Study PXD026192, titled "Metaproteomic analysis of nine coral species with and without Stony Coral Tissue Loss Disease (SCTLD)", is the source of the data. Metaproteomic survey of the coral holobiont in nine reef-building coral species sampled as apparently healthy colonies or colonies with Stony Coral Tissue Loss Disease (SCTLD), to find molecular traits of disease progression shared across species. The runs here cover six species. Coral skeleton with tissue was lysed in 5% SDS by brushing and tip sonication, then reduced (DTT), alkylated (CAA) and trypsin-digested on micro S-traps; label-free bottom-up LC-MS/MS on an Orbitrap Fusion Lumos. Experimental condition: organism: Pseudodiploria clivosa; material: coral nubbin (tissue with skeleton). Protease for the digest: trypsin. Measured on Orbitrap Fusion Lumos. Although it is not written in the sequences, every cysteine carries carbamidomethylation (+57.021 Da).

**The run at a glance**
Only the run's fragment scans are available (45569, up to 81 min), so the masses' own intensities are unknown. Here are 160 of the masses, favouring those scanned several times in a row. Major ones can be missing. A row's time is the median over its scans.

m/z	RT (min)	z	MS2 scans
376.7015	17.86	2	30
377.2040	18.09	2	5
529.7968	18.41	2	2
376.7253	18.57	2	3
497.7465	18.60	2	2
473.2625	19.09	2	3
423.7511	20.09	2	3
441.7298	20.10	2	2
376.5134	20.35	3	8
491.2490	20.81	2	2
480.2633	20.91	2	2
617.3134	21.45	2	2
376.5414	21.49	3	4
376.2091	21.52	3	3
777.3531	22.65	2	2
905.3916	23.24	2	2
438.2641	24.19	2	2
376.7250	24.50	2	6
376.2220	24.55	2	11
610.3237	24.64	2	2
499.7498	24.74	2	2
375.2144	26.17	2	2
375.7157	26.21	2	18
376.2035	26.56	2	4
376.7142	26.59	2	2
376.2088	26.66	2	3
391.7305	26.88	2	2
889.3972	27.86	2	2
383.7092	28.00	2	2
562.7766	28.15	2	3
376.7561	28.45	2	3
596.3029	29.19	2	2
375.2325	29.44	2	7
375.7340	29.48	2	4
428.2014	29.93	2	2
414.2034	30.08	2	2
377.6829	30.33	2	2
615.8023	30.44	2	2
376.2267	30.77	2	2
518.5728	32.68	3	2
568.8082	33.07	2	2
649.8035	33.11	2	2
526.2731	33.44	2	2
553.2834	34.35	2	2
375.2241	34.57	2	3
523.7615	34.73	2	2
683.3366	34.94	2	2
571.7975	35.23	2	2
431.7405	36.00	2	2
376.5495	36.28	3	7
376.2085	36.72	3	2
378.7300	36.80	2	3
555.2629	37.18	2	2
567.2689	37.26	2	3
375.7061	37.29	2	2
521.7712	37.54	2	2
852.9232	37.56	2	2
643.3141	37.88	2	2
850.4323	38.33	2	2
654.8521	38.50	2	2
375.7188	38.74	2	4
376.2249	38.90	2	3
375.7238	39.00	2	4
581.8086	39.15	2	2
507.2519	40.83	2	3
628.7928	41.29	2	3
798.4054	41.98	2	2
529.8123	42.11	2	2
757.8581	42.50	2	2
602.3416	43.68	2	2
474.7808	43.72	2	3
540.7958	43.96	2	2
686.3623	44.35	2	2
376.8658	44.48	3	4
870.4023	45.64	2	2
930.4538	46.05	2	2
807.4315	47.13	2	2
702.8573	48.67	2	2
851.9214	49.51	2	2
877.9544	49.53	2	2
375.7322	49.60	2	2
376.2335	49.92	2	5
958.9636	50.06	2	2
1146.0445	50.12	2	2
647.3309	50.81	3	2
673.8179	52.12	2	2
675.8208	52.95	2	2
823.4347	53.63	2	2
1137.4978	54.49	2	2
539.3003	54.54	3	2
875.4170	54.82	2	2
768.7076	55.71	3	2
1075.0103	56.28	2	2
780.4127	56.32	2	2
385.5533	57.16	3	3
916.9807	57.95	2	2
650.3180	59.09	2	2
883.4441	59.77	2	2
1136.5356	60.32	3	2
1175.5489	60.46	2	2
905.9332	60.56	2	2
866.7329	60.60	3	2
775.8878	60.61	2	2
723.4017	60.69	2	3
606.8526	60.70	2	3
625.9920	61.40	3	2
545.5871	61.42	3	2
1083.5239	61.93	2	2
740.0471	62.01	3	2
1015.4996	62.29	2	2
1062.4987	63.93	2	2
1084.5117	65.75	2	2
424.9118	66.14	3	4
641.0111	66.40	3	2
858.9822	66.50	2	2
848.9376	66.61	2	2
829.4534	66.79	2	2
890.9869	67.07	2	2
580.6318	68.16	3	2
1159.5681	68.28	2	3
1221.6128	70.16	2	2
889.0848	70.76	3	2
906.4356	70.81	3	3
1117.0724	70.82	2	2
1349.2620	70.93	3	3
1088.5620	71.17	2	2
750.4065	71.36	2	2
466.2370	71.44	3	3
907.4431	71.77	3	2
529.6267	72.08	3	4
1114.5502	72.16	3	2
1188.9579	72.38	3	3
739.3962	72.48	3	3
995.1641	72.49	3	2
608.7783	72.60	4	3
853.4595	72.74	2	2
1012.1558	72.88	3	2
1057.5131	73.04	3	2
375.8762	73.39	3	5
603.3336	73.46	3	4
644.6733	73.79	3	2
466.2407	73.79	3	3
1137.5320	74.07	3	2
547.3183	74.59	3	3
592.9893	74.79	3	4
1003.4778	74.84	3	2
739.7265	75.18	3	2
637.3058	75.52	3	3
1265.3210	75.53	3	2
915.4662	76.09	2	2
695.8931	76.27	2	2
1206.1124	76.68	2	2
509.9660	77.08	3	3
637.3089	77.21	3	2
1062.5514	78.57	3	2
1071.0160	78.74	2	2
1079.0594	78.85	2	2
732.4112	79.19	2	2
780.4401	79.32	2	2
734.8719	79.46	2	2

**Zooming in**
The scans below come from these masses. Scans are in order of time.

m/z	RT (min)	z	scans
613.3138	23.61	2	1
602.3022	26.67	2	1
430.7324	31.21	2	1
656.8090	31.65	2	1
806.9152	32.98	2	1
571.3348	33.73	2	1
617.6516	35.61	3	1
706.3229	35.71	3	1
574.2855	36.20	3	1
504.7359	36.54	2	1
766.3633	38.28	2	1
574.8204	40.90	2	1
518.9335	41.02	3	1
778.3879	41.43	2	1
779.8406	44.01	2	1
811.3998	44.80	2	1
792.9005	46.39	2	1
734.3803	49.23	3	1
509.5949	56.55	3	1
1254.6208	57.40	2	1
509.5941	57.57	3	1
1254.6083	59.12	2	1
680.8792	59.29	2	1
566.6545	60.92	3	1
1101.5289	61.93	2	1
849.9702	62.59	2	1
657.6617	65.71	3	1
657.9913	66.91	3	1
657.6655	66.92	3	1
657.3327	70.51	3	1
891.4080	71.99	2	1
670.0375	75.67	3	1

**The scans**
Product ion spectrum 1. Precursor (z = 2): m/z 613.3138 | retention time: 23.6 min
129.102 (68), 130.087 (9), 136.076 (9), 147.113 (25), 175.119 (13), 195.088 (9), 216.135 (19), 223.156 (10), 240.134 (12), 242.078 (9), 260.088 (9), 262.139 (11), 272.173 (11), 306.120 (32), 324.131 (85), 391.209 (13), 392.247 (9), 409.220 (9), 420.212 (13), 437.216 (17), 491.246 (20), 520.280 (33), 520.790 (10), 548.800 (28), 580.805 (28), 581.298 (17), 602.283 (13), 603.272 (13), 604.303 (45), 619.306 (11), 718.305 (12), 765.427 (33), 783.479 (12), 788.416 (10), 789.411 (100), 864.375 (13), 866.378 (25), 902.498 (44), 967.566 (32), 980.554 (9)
Matches:
1) EGHIGLQAGTN[Deamidated]K (almost certain)
Assignments: y8 789.411, b3 324.131, y1-H2O 129.102, precursor-H2O^2 604.303, y9 902.498, y10^2 520.280, b3-H2O 306.120, y11^2 548.800, y1 147.113, y5 491.246, b4 437.216, y4 420.212, y6-NH3 602.283, y2 262.139, y6 619.306, b8-H2O 788.416, y1-NH3 130.087, a4 409.220, int(GH) 195.088

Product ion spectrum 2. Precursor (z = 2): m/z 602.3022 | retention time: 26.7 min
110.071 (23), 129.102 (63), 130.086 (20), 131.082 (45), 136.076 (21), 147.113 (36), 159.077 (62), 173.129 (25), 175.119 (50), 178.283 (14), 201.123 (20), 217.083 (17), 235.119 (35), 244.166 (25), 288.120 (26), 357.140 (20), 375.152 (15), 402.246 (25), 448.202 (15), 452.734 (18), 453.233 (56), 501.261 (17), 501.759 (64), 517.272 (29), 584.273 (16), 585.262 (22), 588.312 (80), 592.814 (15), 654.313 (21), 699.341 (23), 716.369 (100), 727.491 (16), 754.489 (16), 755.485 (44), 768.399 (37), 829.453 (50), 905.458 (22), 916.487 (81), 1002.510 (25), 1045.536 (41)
Matches:
1) SAESLQAN[Deamidated]VQR (almost certain)
Assignments: y6 716.369, y8 916.487, y5 588.312, b2 159.077, y7 829.453, y1 175.119, a2 131.082, y9 1045.536, y4 517.272, b3 288.120, int(SL-CO) 173.129, y3 402.246, y6-NH3 699.341, int(SL) 201.123, b4-H2O 357.140, int(ES) 217.083, b4 375.152

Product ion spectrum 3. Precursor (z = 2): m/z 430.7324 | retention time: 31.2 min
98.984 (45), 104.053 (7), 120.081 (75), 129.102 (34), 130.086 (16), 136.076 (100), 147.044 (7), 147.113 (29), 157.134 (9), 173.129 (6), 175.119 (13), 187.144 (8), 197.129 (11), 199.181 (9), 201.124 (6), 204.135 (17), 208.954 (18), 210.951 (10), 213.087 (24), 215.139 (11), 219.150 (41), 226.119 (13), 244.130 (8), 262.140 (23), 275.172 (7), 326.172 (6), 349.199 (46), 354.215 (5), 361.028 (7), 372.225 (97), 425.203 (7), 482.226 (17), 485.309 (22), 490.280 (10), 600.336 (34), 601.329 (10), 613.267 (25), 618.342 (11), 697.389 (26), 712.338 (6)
Matches:
1) YPDIPGAK (almost certain)
Assignments: Imm-Y 136.076, y4 372.225, y7^2 349.199, y1-H2O 129.102, y6 600.336, y1 147.113, y7 697.389, int(PD) 213.087, y5 485.309, y1-NH3 130.086, int(PGA) 226.119, y3 275.172, y2-NH3 201.124, int(PDI) 326.172, y4-H2O 354.215

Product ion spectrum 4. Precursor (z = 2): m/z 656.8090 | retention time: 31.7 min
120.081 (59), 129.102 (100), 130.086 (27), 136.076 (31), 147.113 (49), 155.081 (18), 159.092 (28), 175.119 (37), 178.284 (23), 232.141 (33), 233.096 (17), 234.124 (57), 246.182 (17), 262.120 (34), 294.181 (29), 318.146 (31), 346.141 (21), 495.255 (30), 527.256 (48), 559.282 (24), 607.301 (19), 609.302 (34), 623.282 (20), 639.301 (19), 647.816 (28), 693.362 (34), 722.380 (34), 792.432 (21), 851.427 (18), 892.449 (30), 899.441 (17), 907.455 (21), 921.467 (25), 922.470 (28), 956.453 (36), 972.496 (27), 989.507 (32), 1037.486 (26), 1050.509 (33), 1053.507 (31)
Matches:
1) TSSDAEIYVDGR (almost certain)
Assignments: y1 175.119, y5 609.302, y6 722.380, y2 232.141, Imm-Y 136.076, y8 922.470, y9 1037.486, y7 851.427

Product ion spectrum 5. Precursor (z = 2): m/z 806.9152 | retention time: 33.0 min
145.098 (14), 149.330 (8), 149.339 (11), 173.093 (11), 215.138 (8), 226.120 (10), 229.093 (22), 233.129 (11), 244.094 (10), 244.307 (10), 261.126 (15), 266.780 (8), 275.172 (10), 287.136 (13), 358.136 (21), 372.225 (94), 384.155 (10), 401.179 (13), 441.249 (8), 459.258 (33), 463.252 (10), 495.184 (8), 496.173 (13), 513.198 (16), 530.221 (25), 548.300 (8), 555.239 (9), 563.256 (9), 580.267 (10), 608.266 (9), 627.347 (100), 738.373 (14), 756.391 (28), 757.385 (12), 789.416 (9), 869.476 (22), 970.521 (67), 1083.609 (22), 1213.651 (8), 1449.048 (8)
Matches: no peptide assigned

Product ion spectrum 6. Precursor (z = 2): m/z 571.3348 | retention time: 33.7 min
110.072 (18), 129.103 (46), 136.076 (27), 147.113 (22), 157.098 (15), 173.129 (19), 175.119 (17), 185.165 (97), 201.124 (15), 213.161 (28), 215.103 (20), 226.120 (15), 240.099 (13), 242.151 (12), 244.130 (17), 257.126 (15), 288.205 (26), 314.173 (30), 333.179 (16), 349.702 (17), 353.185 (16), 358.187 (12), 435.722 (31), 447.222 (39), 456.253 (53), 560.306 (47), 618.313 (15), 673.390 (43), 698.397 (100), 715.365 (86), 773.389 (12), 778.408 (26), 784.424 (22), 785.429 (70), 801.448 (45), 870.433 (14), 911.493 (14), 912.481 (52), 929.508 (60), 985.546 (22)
Matches:
1) VIQQILNGEK (almost certain)
Assignments: a2 185.165, y8 929.508, y8-H2O^2 456.253, y8-NH3 912.481, y5 560.306, y1-H2O 129.103, y7 801.448, y6 673.390, y4 447.222, b2 213.161, y7-NH3 784.424, y1 147.113, y3 333.179, int(QQ) 257.126, y8-H2O 911.493, int(IQ) 242.151

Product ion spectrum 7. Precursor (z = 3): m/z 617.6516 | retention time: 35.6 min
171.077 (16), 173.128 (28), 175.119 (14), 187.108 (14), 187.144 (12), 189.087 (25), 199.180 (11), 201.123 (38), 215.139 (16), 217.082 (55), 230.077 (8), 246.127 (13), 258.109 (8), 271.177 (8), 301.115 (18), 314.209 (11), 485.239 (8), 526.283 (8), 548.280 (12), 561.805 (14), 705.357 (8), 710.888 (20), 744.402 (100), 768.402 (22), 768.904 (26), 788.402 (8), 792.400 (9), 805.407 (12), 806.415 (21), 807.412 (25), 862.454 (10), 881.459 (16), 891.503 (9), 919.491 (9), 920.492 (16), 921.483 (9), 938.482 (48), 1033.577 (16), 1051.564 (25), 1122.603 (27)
Matches:
1) TN[Deamidated]VN[Deamidated]GGAIALGHPVGTSGAR (highly likely)
Assignments: y8 744.402, b2 217.082, y10 938.482, y12 1122.603, y17^2+i 768.904, a2 189.087, y11 1051.564, y17^2 768.402, y16^2 710.888, int(N[Deamidated]GGA) 301.115, y9 881.459, y1 175.119, y12^2 561.805, y6 548.280, int(N[Deamidated]GG) 230.077, y11^2 526.283

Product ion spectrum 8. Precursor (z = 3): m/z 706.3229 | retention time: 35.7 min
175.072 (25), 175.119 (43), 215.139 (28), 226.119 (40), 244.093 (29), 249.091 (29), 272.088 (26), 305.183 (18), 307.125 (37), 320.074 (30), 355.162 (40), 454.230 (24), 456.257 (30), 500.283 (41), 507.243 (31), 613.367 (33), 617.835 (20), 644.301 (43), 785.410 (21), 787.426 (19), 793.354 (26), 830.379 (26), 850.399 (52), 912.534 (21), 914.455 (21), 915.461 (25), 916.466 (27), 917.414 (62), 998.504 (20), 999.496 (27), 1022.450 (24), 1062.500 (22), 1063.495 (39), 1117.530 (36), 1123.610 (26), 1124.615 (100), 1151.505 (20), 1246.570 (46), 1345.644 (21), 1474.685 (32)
Matches:
1) SSDQPQEVESLSWHSDGTK (almost certain)
Assignments: y8 917.414, y15^2 850.399, y11 1246.570, y6 644.301, int(PQE) 355.162, y10 1117.530, y13 1474.685, y5 507.243, b3-H2O 272.088, y7 830.379, b2 175.072, int(PQEV) 454.230, y12 1345.644, y3 305.183

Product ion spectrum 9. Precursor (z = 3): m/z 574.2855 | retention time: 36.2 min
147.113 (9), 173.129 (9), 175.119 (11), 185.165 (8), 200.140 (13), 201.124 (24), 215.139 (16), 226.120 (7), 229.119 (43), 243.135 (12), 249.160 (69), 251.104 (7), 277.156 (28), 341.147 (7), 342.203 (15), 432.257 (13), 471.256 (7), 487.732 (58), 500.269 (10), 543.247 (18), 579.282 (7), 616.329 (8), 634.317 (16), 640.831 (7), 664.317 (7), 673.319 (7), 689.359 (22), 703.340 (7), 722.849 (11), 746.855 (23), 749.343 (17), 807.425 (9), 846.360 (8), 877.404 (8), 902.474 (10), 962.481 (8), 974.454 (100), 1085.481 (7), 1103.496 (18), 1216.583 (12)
Matches:
1) NLSFTPEDREENIR via the M+1 peak (about even)
2) N[Deamidated]LSFTPEDREENIR (less likely)
Assignments (best match): y12^2 746.855, a2 200.140, y1 175.119, y11^2 703.340, y9^2 579.282

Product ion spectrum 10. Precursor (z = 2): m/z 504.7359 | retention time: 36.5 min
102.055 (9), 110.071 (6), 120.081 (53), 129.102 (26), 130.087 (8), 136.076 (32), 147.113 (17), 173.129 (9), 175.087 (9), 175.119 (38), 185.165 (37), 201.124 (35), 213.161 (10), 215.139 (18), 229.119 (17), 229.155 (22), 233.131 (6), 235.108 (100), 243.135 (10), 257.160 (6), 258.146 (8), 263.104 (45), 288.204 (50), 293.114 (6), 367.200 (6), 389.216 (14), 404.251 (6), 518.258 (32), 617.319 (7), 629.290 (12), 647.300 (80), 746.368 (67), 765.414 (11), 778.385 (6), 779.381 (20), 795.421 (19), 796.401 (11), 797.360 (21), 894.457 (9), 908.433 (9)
Matches:
1) DFVEEVN[Deamidated]R (almost certain)
Assignments: a2 235.108, y5 647.300, y6 746.368, Imm-F 120.081, b2 263.104, y1 175.119, int(VE-CO) 201.124, y4 518.258, int(VE) 229.119, y3 389.216, y5-H2O 629.290, Imm-E 102.055

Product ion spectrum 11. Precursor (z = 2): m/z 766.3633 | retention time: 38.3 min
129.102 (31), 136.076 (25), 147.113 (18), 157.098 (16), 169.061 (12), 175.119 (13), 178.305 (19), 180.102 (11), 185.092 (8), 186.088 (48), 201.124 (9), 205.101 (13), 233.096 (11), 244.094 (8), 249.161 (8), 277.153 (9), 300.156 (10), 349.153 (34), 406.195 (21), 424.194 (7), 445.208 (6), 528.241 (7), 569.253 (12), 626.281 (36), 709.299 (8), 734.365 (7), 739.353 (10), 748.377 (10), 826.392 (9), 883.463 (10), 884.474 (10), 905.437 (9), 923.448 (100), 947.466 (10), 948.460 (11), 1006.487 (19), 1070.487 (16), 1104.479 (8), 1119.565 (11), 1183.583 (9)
Matches:
1) GQYLM[Oxidation]PSIGYGSN[Deamidated]K (highly likely)
Assignments: y9 923.448, b2 186.088, y6 626.281, b3 349.153, y1-H2O 129.102, Imm-Y 136.076, y4 406.195, y10-CH4SO 1006.487, y1 147.113, y10 1070.487, int(PS-CO) 157.098, y5 569.253, b2-NH3 169.061, y11-CH4SO 1119.565, y7 739.353, y11 1183.583, y8 826.392, y9-H2O 905.437, int(SI) 201.124, int(YL) 277.153, int(YL-CO) 249.161, int(PS) 185.092, int(YLM[Oxidation]) 424.194, precursor-CH4SO^2 734.365, b4-NH3 445.208

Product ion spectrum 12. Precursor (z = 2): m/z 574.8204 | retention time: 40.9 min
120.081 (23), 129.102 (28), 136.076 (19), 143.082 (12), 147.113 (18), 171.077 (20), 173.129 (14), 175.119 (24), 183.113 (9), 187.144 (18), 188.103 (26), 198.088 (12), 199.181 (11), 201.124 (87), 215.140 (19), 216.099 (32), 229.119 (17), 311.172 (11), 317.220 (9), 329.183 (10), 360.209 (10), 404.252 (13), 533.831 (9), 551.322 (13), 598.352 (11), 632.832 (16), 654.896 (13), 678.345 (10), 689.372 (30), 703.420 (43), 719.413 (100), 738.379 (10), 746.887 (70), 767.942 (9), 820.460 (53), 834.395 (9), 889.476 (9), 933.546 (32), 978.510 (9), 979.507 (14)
Matches:
1) NTLTPAFSGLK (almost certain)
Assignments: y7 719.413, y8 820.460, y9 933.546, b2 216.099, y1-H2O 129.102, a2 188.103, Imm-F 120.081, int(TL) 215.140, y1 147.113, int(TL-CO) 187.144, y5 551.322, y4 404.252, b2-H2O 198.088, b3-H2O 311.172, b3 329.183, y7^2 360.209, y3 317.220

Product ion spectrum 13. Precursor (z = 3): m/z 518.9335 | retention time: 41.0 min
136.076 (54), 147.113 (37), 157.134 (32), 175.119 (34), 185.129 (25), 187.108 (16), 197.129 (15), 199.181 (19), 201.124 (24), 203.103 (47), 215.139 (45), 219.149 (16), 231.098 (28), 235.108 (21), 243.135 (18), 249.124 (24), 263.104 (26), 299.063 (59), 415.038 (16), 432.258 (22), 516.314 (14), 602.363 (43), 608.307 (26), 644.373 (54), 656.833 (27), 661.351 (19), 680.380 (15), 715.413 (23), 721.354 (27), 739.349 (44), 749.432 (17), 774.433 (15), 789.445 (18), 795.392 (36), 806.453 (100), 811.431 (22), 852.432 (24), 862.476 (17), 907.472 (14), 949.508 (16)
Matches:
1) LEFDTSFAPNTGKK (almost certain)
Assignments: y6 644.373, a2 215.139, y1 147.113, y13^2 721.354, y12^2 656.833, y7 715.413, b2 243.135, y8 862.476, y9 949.508

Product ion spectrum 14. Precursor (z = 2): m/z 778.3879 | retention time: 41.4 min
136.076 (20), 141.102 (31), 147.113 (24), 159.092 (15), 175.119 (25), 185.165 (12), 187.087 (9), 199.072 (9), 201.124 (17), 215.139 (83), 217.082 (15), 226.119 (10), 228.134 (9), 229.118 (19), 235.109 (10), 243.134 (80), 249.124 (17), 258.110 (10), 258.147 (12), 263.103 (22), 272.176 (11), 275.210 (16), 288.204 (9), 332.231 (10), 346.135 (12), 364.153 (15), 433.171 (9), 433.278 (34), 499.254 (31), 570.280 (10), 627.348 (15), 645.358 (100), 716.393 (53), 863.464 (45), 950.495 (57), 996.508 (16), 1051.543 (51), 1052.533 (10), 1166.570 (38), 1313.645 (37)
Relative to scan 13, the neutral mass is about 0.98 Da heavier. Shared peaks include scan 13's b2 and y1. Shifted by that mass: scan 13's y6 to 645.358, y7 to 716.393, y8 to 863.464, y9 to 950.495.
Matches:
1) LEFDTSFAPN[Deamidated]TGKK (almost certain)
Assignments: y6 645.358, a2 215.139, b2 243.134, y9 950.495, y7 716.393, y10 1051.543, y8 863.464, y11 1166.570, y12 1313.645, y4 433.278, int(PN[Deamidated]TGK) 499.254, y1 147.113, int(FD) 263.103, y2 275.210, y6-H2O 627.348, int(DT) 217.082, int(FDT) 364.153, int(SF) 235.109, y3 332.231, int(DT-H2O) 199.072

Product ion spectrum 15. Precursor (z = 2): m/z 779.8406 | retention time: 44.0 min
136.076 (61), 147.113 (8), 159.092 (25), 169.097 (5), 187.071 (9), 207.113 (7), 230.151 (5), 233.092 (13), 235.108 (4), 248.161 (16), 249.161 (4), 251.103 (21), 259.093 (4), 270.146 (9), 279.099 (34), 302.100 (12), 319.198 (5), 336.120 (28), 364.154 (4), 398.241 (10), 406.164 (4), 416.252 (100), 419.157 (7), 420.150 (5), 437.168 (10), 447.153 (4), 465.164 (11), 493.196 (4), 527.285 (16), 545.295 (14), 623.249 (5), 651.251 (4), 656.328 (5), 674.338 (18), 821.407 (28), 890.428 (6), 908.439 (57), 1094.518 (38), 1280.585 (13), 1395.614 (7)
Matches:
1) YDGEWSFEEPATK (almost certain)
Assignments: y4 416.252, Imm-Y 136.076, y8 908.439, y9 1094.518, b2 279.099, y7 821.407, b3 336.120, Imm-W 159.092, a2 251.103, y6 674.338, y2 248.161, y5-H2O 527.285, y5 545.295, y11 1280.585, int(DGE) 302.100, b4 465.164, y4-H2O 398.241, a4 437.168, int(GE) 187.071, int(PAT) 270.146, y1 147.113, int(SF-CO) 207.113, y12 1395.614, y8-H2O 890.428, y6-H2O 656.328, y3 319.198, y2-H2O 230.151, int(PA) 169.097, int(SFEE) 493.196, int(FEE) 406.164, b4-H2O 447.153, int(SF) 235.108, int(SFE) 364.154, int(EE) 259.093

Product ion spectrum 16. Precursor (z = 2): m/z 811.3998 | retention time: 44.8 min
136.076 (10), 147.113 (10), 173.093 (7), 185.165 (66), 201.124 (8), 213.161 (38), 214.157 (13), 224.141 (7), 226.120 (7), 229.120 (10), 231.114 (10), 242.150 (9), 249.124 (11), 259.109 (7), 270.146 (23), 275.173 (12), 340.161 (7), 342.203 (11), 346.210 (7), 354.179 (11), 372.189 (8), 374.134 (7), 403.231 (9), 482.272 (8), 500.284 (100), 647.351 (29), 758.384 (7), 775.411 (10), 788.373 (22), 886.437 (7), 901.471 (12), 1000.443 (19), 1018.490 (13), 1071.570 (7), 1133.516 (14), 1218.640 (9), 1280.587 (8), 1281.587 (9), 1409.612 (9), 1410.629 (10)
Matches:
1) LVEFDN[Deamidated]QQFPGAGAK (highly likely)
Assignments: y6 500.284, a2 185.165, b2 213.161, y7 647.351, y11 1133.516, y10 1018.490, y3 275.173, int(PGAGA) 354.179, b3 342.203, y1 147.113, int(VE) 229.120, y8 775.411, y5 403.231, y12+i 1281.587, y12 1280.587, y2-NH3 201.124, int(PGA) 226.120, y4 346.210, y8-NH3 758.384, y9-NH3 886.437

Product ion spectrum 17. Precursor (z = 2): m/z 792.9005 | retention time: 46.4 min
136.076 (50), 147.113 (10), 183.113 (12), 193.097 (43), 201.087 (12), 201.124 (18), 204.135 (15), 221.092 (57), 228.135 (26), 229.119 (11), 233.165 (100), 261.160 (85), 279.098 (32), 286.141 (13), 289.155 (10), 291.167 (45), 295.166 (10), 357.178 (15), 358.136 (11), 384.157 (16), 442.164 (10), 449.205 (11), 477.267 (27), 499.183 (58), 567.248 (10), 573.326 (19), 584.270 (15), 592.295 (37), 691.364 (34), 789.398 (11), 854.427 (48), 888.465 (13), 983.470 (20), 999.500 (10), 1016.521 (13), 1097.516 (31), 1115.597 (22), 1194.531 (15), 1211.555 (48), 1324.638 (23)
Matches:
1) LFINNEYVDSVSGK (almost certain)
Assignments: a2 233.165, b2 261.160, Imm-Y 136.076, y11 1211.555, y8 854.427, y3 291.167, y6 592.295, y7 691.364, y10 1097.516, y5 477.267, int(IN) 228.135, y12 1324.638, y9 983.470, y11-NH3 1194.531, y2 204.135, int(NNE) 358.136, y1 147.113

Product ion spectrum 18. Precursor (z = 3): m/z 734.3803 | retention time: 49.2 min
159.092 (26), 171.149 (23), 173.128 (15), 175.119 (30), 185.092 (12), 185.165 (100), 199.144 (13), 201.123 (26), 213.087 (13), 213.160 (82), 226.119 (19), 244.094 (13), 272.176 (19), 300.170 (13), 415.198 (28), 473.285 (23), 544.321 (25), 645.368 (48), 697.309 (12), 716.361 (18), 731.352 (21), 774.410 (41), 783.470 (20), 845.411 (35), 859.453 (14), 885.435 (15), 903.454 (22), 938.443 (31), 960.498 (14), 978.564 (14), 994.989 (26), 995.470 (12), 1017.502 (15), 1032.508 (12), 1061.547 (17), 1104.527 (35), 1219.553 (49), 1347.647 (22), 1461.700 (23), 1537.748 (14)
Matches:
1) LVLWDINKDSNEETAAQVR (almost certain)
Assignments: a2 185.165, b2 213.160, y11 1219.553, y6 645.368, y7 774.410, y10 1104.527, y15^2 845.411, y16^2 938.443, y1 175.119, int(LWD) 415.198, Imm-W 159.092, y17^2 994.989, y5 544.321, y4 473.285, y13 1461.700, y12 1347.647, y8 903.454, y13^2 731.352, int(LW-CO) 272.176, y9 1017.502, y8-H2O 885.435, int(NE) 244.094, int(LW) 300.170

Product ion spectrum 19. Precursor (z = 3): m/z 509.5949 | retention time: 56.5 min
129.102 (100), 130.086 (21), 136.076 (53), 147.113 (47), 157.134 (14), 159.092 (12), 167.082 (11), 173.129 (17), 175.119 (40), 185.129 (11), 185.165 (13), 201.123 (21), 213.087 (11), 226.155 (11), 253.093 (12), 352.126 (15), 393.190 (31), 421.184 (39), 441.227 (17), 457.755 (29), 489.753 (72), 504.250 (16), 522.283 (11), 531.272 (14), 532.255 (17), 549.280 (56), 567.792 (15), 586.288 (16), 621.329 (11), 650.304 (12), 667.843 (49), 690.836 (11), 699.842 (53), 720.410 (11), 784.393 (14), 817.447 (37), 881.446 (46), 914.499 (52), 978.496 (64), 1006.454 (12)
Matches:
1) KPADHPPYTEMIK (more likely than not)
Assignments: y1-H2O 129.102, y8^2 489.753, y8 978.496, b5 549.280, y12^2 699.842, Imm-Y 136.076, y1 147.113, y7 881.446, int(PADH) 421.184, y1-NH3 130.086, b5-NH3 532.255, y7^2 441.227, b9^2 504.250, b5-H2O 531.272, y6 784.393, int(DH) 253.093, b2 226.155, b12^2 690.836, y5 621.329

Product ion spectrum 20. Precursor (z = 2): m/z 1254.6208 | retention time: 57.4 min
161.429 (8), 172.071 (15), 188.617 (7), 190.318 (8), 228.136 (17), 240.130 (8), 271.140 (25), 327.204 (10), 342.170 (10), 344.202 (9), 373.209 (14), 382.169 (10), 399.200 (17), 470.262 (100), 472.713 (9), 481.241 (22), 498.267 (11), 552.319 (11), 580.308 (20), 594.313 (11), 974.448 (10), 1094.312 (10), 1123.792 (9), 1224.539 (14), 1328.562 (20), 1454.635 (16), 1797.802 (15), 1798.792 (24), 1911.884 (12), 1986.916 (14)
Matches:
1) GNVQVVLPFVTESYSSSQDPPEK via the M+1 peak (highly likely)
Assignments: y4 470.262, b3 271.140, b5-NH3 481.241, b6-NH3 580.308, b4 399.200, int(VQ) 228.136, y13 1454.635, b2 172.071, y3 373.209, y11 1224.539, b5 498.267, y9 974.448, int(VQV) 327.204, b4-NH3 382.169

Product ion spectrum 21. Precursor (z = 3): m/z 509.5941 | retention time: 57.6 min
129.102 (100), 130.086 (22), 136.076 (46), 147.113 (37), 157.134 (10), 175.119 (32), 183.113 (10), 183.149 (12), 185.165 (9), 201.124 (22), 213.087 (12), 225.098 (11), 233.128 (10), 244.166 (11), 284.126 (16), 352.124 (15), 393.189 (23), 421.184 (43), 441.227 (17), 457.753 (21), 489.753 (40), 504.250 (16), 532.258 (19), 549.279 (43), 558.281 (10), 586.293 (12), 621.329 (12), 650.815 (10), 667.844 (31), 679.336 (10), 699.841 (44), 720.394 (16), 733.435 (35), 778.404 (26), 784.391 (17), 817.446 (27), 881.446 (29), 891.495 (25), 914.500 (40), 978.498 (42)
Matches:
1) KPADHPPYTEMIK (more likely than not)
Assignments: y1-H2O 129.102, Imm-Y 136.076, y12^2 699.841, b5 549.279, int(PADH) 421.184, y8 978.498, y8^2 489.753, y1 147.113, y7 881.446, y1-NH3 130.086, b5-NH3 532.258, y6 784.391, y7^2 441.227, int(PAD) 284.126, b9^2 504.250, y5 621.329, y9^2 558.281

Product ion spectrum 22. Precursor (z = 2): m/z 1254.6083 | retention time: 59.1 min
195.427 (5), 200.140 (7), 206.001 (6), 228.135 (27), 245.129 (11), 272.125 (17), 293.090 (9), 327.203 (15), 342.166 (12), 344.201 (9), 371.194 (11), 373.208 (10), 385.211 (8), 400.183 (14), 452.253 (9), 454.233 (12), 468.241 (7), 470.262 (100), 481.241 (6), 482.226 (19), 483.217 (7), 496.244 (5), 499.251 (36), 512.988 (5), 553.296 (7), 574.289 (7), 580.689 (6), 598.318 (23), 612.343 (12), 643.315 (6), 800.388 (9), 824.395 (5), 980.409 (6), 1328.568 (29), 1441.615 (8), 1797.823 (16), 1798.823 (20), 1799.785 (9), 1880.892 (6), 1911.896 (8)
Matches:
1) GN[Deamidated]VQVVLPFVTESYSSSQDPPEK (highly likely)
Assignments: y4 470.262, b5 499.251, int(VQ) 228.135, b6 598.318, y16+i 1798.823, b5-NH3 482.226, b3 272.125, y16 1797.823, int(VQV) 327.203, b4 400.183, int(PF) 245.129, y3 373.208, y4-H2O 452.253, int(PFVTE) 574.289, int(VQ-CO) 200.140, b5-H2O 481.241

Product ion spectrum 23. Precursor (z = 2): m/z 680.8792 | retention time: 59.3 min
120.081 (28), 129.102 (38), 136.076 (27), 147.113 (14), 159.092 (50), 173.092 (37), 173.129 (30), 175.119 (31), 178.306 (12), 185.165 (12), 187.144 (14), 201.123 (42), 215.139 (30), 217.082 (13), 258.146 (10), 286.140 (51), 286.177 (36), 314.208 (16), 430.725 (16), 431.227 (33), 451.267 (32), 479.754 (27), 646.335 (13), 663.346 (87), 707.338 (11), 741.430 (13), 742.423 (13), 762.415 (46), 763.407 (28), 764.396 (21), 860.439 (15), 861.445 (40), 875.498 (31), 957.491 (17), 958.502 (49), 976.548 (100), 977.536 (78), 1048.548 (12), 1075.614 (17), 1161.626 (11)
Matches:
1) GN[Deamidated]LVTLVPDLYR (almost certain)
Assignments: y8 976.548, y5 663.346, b3 286.140, y6 762.415, y3 451.267, y1 175.119, y7 875.498, Imm-Y 136.076, y9 1075.614, int(LVT) 314.208, a3 258.146

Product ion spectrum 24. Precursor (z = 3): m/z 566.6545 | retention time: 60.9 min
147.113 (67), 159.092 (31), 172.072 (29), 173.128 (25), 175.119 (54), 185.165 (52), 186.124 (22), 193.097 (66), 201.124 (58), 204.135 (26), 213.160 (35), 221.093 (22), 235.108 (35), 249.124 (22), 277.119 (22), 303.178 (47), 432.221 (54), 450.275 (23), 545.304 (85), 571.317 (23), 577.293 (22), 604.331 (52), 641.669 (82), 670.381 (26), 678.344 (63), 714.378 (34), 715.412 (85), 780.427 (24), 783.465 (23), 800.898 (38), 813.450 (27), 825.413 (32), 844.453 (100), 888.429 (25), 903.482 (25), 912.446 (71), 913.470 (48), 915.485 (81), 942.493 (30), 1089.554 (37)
Matches:
1) VLETINLAEGLIEQR (almost certain)
Assignments: y7 844.453, y6 715.412, y4 545.304, y8 915.485, y1 175.119, y3 432.221, a2 185.165, y2 303.178, b2 213.160, b6 670.381, b7 783.465

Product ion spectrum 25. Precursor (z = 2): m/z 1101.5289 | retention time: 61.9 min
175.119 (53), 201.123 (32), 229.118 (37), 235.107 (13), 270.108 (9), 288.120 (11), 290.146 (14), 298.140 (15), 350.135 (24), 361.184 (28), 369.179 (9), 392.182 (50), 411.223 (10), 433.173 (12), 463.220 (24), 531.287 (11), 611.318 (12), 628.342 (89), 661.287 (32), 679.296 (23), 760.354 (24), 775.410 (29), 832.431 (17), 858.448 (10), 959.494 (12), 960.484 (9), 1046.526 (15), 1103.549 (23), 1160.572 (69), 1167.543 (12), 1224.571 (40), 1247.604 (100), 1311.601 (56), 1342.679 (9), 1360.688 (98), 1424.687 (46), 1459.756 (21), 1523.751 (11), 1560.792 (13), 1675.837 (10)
Matches:
1) DLYAN[Deamidated]TVLSGGSTM[Oxidation]FPGIADR (almost certain)
Assignments: y13-CH4SO 1247.604, y14-CH4SO 1360.688, y6 628.342, y12-CH4SO 1160.572, y13 1311.601, y1 175.119, b3 392.182, y14 1424.687, y12 1224.571, b2 229.118, b6-H2O 661.287, a2 201.123, y7 775.410, y3 361.184, b7-H2O 760.354, int(YAN[Deamidated]) 350.135, b4 463.220, b6 679.296, y11-CH4SO 1103.549, y15-CH4SO 1459.756, y10-CH4SO 1046.526, y2 290.146, int(YA) 235.107, y11 1167.543, y9-CH4SO 959.494, y6-NH3 611.318, int(AN[Deamidated]T) 288.120, y5 531.287, y15 1523.751, y17-CH4SO 1675.837, y8-CH4SO 858.448, int(AN[Deamidated]T-H2O) 270.108

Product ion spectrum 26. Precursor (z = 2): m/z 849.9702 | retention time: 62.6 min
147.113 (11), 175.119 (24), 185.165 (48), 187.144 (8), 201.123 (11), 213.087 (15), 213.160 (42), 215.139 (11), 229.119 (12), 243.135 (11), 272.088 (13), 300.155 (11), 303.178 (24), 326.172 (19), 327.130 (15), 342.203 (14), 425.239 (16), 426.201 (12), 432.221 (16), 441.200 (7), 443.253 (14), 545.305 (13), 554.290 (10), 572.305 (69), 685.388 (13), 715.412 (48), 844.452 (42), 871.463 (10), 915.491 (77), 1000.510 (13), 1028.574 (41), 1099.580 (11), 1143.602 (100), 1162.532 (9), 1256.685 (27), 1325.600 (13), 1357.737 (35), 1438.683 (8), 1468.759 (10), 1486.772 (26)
Against scan 24, the neutral mass is about 0.98 Da heavier. The peaks in common include that scan's b2, y1, y2, y3, y4, y6, y7 and y8.
Matches:
1) VLETIN[Deamidated]LAEGLIEQR (almost certain)
Assignments: y10 1143.602, y8 915.491, y10^2 572.305, y6 715.412, a2 185.165, b2 213.160, y7 844.452, y9 1028.574, y12 1357.737, y11 1256.685, y13 1486.772, y1 175.119, y2 303.178, y3 432.221, b4-H2O 425.239, b4 443.253, b3 342.203, y4 545.305, int(IN[Deamidated]) 229.119, int(LE) 243.135, int(TI) 215.139, int(N[Deamidated]LA) 300.155, int(IN[Deamidated]-CO) 201.123, y13-H2O 1468.759, int(TI-CO) 187.144

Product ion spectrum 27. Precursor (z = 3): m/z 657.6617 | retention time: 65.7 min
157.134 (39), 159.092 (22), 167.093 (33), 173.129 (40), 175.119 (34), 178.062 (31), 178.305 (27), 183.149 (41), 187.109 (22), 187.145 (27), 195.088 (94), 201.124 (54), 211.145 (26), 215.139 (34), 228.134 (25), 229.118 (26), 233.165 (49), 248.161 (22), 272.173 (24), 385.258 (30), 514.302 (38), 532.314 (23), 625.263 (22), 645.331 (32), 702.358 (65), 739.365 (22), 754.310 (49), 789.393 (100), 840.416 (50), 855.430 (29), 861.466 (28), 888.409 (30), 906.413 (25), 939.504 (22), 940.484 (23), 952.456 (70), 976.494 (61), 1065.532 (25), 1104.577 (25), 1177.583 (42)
Matches:
1) GHIN[Deamidated]SDEIKDTIDGLNTK (highly likely)
Assignments: b2 195.088, y9 976.494, b7 754.310, y5-H2O 514.302, a2 167.093, y8 861.466, y10 1104.577, y5 532.314, b6 625.263, y2 248.161

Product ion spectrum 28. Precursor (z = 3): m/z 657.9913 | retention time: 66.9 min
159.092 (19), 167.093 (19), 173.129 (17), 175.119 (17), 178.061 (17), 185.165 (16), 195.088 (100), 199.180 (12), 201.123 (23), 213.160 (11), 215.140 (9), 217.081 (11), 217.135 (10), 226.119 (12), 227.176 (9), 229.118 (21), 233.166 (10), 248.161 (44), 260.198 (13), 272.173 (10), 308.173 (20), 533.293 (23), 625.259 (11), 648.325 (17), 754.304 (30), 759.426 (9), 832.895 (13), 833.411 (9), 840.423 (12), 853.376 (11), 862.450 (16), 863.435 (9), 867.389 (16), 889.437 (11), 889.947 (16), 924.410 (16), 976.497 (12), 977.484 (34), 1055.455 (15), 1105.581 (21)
Against scan 27, this peptide measures about 0.99 Da heavier. Shared peaks include that scan's b2, b6, b7 and y2. Moved by the same mass: that scan's y5 to 533.293, y8 to 862.450, y9 to 977.484, y10 to 1105.581.
Matches:
1) GHIN[Deamidated]SDEIKDTIDGLN[Deamidated]TK (highly likely)
Assignments: b2 195.088, y2 248.161, y9 977.484, b7 754.304, y5 533.293, int(IN[Deamidated]-CO) 201.123, int(IN[Deamidated]) 229.118, y10 1105.581, b3 308.173, a2 167.093, y6 648.325, y8 862.450, b8 867.389, y15^2 832.895, int(DT) 217.081, y16^2 889.437, b6 625.259, int(TI) 215.140

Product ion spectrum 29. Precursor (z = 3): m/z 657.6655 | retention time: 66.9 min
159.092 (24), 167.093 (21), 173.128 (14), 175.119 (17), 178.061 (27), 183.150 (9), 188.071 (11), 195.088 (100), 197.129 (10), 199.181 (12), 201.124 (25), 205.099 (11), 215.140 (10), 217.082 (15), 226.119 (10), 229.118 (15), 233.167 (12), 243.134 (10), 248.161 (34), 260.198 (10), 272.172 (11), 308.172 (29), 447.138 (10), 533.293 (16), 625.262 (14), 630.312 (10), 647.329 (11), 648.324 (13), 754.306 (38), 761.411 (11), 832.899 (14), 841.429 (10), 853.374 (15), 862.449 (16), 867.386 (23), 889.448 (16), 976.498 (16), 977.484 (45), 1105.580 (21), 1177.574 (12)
Relative to scan 28, this peptide measures about 0.98 Da lighter. Recurring here: scan 28's b2, b3, y2, y5, y6, y8, y9 and y10.
Matches:
1) GHINSDEIKDTIDGLN[Deamidated]TK (highly likely)
Assignments: b2 195.088, y9 977.484, y2 248.161, b3 308.172, int(ID-CO) 201.124, y10 1105.580, a2 167.093, y8 862.449, y5 533.293, b9-H2O 976.498, int(DT) 217.082, int(ID) 229.118, y6 648.324, y7 761.411, int(TI-H2O) 197.129, int(EI) 243.134, y6-H2O 630.312, int(TI) 215.140

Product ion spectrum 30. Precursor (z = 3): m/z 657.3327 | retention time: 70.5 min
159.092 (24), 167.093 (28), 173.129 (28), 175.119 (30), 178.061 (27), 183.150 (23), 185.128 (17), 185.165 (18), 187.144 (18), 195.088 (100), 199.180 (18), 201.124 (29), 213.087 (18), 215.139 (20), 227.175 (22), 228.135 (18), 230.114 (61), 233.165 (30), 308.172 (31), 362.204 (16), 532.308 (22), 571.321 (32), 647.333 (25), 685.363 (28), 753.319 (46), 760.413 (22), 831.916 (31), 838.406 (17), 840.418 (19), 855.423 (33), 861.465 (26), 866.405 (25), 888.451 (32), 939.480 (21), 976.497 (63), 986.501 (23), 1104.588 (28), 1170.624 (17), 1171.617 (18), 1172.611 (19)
Relative to scan 27, this peptide measures about 0.99 Da lighter. Shared peaks include scan 27's b2, y5, y8, y9 and y10. Moved by the same mass: that scan's b7 to 753.319.
Matches:
1) GHINSDEIKDTIDGLNTK (almost certain)
Assignments: b2 195.088, y9 976.497, b7 753.319, y16^2 888.451, b3 308.172, y15^2 831.916, a2 167.093, y10 1104.588, y8 861.465, y6 647.333, b8 866.405, y5 532.308, y7 760.413, int(TI) 215.139, int(IN) 228.135, int(TI-CO) 187.144, a8 838.406, y3 362.204

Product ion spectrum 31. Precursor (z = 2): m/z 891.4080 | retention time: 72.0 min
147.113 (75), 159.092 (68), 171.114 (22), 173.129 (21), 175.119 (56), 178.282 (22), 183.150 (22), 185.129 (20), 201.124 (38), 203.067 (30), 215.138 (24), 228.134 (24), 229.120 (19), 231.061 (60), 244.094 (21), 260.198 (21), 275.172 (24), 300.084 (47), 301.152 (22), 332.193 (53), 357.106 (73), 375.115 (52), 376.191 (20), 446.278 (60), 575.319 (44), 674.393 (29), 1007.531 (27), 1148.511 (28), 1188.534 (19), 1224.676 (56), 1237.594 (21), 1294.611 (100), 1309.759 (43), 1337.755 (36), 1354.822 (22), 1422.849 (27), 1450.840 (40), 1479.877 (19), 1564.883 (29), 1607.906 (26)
Matches:
1) DDSGIGDDWFVEWIK (almost certain)
Assignments: y10 1294.611, y1 147.113, b4-H2O 357.106, Imm-W 159.092, b2 231.061, y3 446.278, b4 375.115, b3-H2O 300.084, y4 575.319, int(VE-CO) 201.124, a2 203.067, y5 674.393, y7 1007.531, int(GIG) 228.134, int(GI) 171.114, y2 260.198, y9 1237.594, int(VE) 229.120

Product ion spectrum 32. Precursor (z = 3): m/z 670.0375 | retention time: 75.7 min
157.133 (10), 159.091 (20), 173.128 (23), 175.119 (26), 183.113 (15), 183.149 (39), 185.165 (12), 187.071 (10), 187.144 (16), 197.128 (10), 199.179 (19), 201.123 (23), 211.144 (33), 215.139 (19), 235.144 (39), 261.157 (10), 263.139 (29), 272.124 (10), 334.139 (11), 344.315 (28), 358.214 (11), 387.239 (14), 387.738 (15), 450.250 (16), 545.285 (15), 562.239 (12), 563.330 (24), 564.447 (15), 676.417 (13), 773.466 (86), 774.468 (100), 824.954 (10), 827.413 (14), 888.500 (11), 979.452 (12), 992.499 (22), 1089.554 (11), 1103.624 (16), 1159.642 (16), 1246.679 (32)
Matches:
1) ADFTPIFLSEIPLLFQR via the M+1 peak (almost certain)
Assignments: y6+i 774.468, y6 773.466, y1 175.119, y4 563.330, b9 992.499, y3 450.250, y6^2+i 387.738, y6^2 387.239, y5 676.417, int(PIF) 358.214, b3 334.139, b2 187.071

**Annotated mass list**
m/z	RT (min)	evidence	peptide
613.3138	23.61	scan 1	EGHIGLQAGTN[Deamidated]K
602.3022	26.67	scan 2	SAESLQAN[Deamidated]VQR
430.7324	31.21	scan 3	YPDIPGAK
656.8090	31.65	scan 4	TSSDAEIYVDGR
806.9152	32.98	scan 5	unassigned
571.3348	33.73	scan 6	VIQQILNGEK
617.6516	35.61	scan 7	TN[Deamidated]VN[Deamidated]GGAIALGHPVGTSGAR
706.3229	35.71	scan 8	SSDQPQEVESLSWHSDGTK
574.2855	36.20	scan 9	NLSFTPEDREENIR via the M+1 peak (uncertain)
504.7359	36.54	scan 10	DFVEEVN[Deamidated]R
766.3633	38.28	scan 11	GQYLM[Oxidation]PSIGYGSN[Deamidated]K
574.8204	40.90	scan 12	NTLTPAFSGLK
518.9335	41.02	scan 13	LEFDTSFAPNTGKK
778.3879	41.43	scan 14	LEFDTSFAPN[Deamidated]TGKK
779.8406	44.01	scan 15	YDGEWSFEEPATK
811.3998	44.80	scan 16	LVEFDN[Deamidated]QQFPGAGAK
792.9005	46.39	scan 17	LFINNEYVDSVSGK
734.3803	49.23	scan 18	LVLWDINKDSNEETAAQVR
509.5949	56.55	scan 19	KPADHPPYTEMIK (uncertain)
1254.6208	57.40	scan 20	GNVQVVLPFVTESYSSSQDPPEK via the M+1 peak
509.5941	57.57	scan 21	KPADHPPYTEMIK (uncertain)
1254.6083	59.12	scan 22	GN[Deamidated]VQVVLPFVTESYSSSQDPPEK
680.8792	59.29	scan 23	GN[Deamidated]LVTLVPDLYR
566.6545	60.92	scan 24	VLETINLAEGLIEQR
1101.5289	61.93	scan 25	DLYAN[Deamidated]TVLSGGSTM[Oxidation]FPGIADR
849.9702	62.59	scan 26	VLETIN[Deamidated]LAEGLIEQR
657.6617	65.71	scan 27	GHIN[Deamidated]SDEIKDTIDGLNTK
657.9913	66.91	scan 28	GHIN[Deamidated]SDEIKDTIDGLN[Deamidated]TK
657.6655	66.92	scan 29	GHINSDEIKDTIDGLN[Deamidated]TK
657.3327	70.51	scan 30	GHINSDEIKDTIDGLNTK
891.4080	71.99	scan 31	DDSGIGDDWFVEWIK
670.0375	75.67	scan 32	ADFTPIFLSEIPLLFQR via the M+1 peak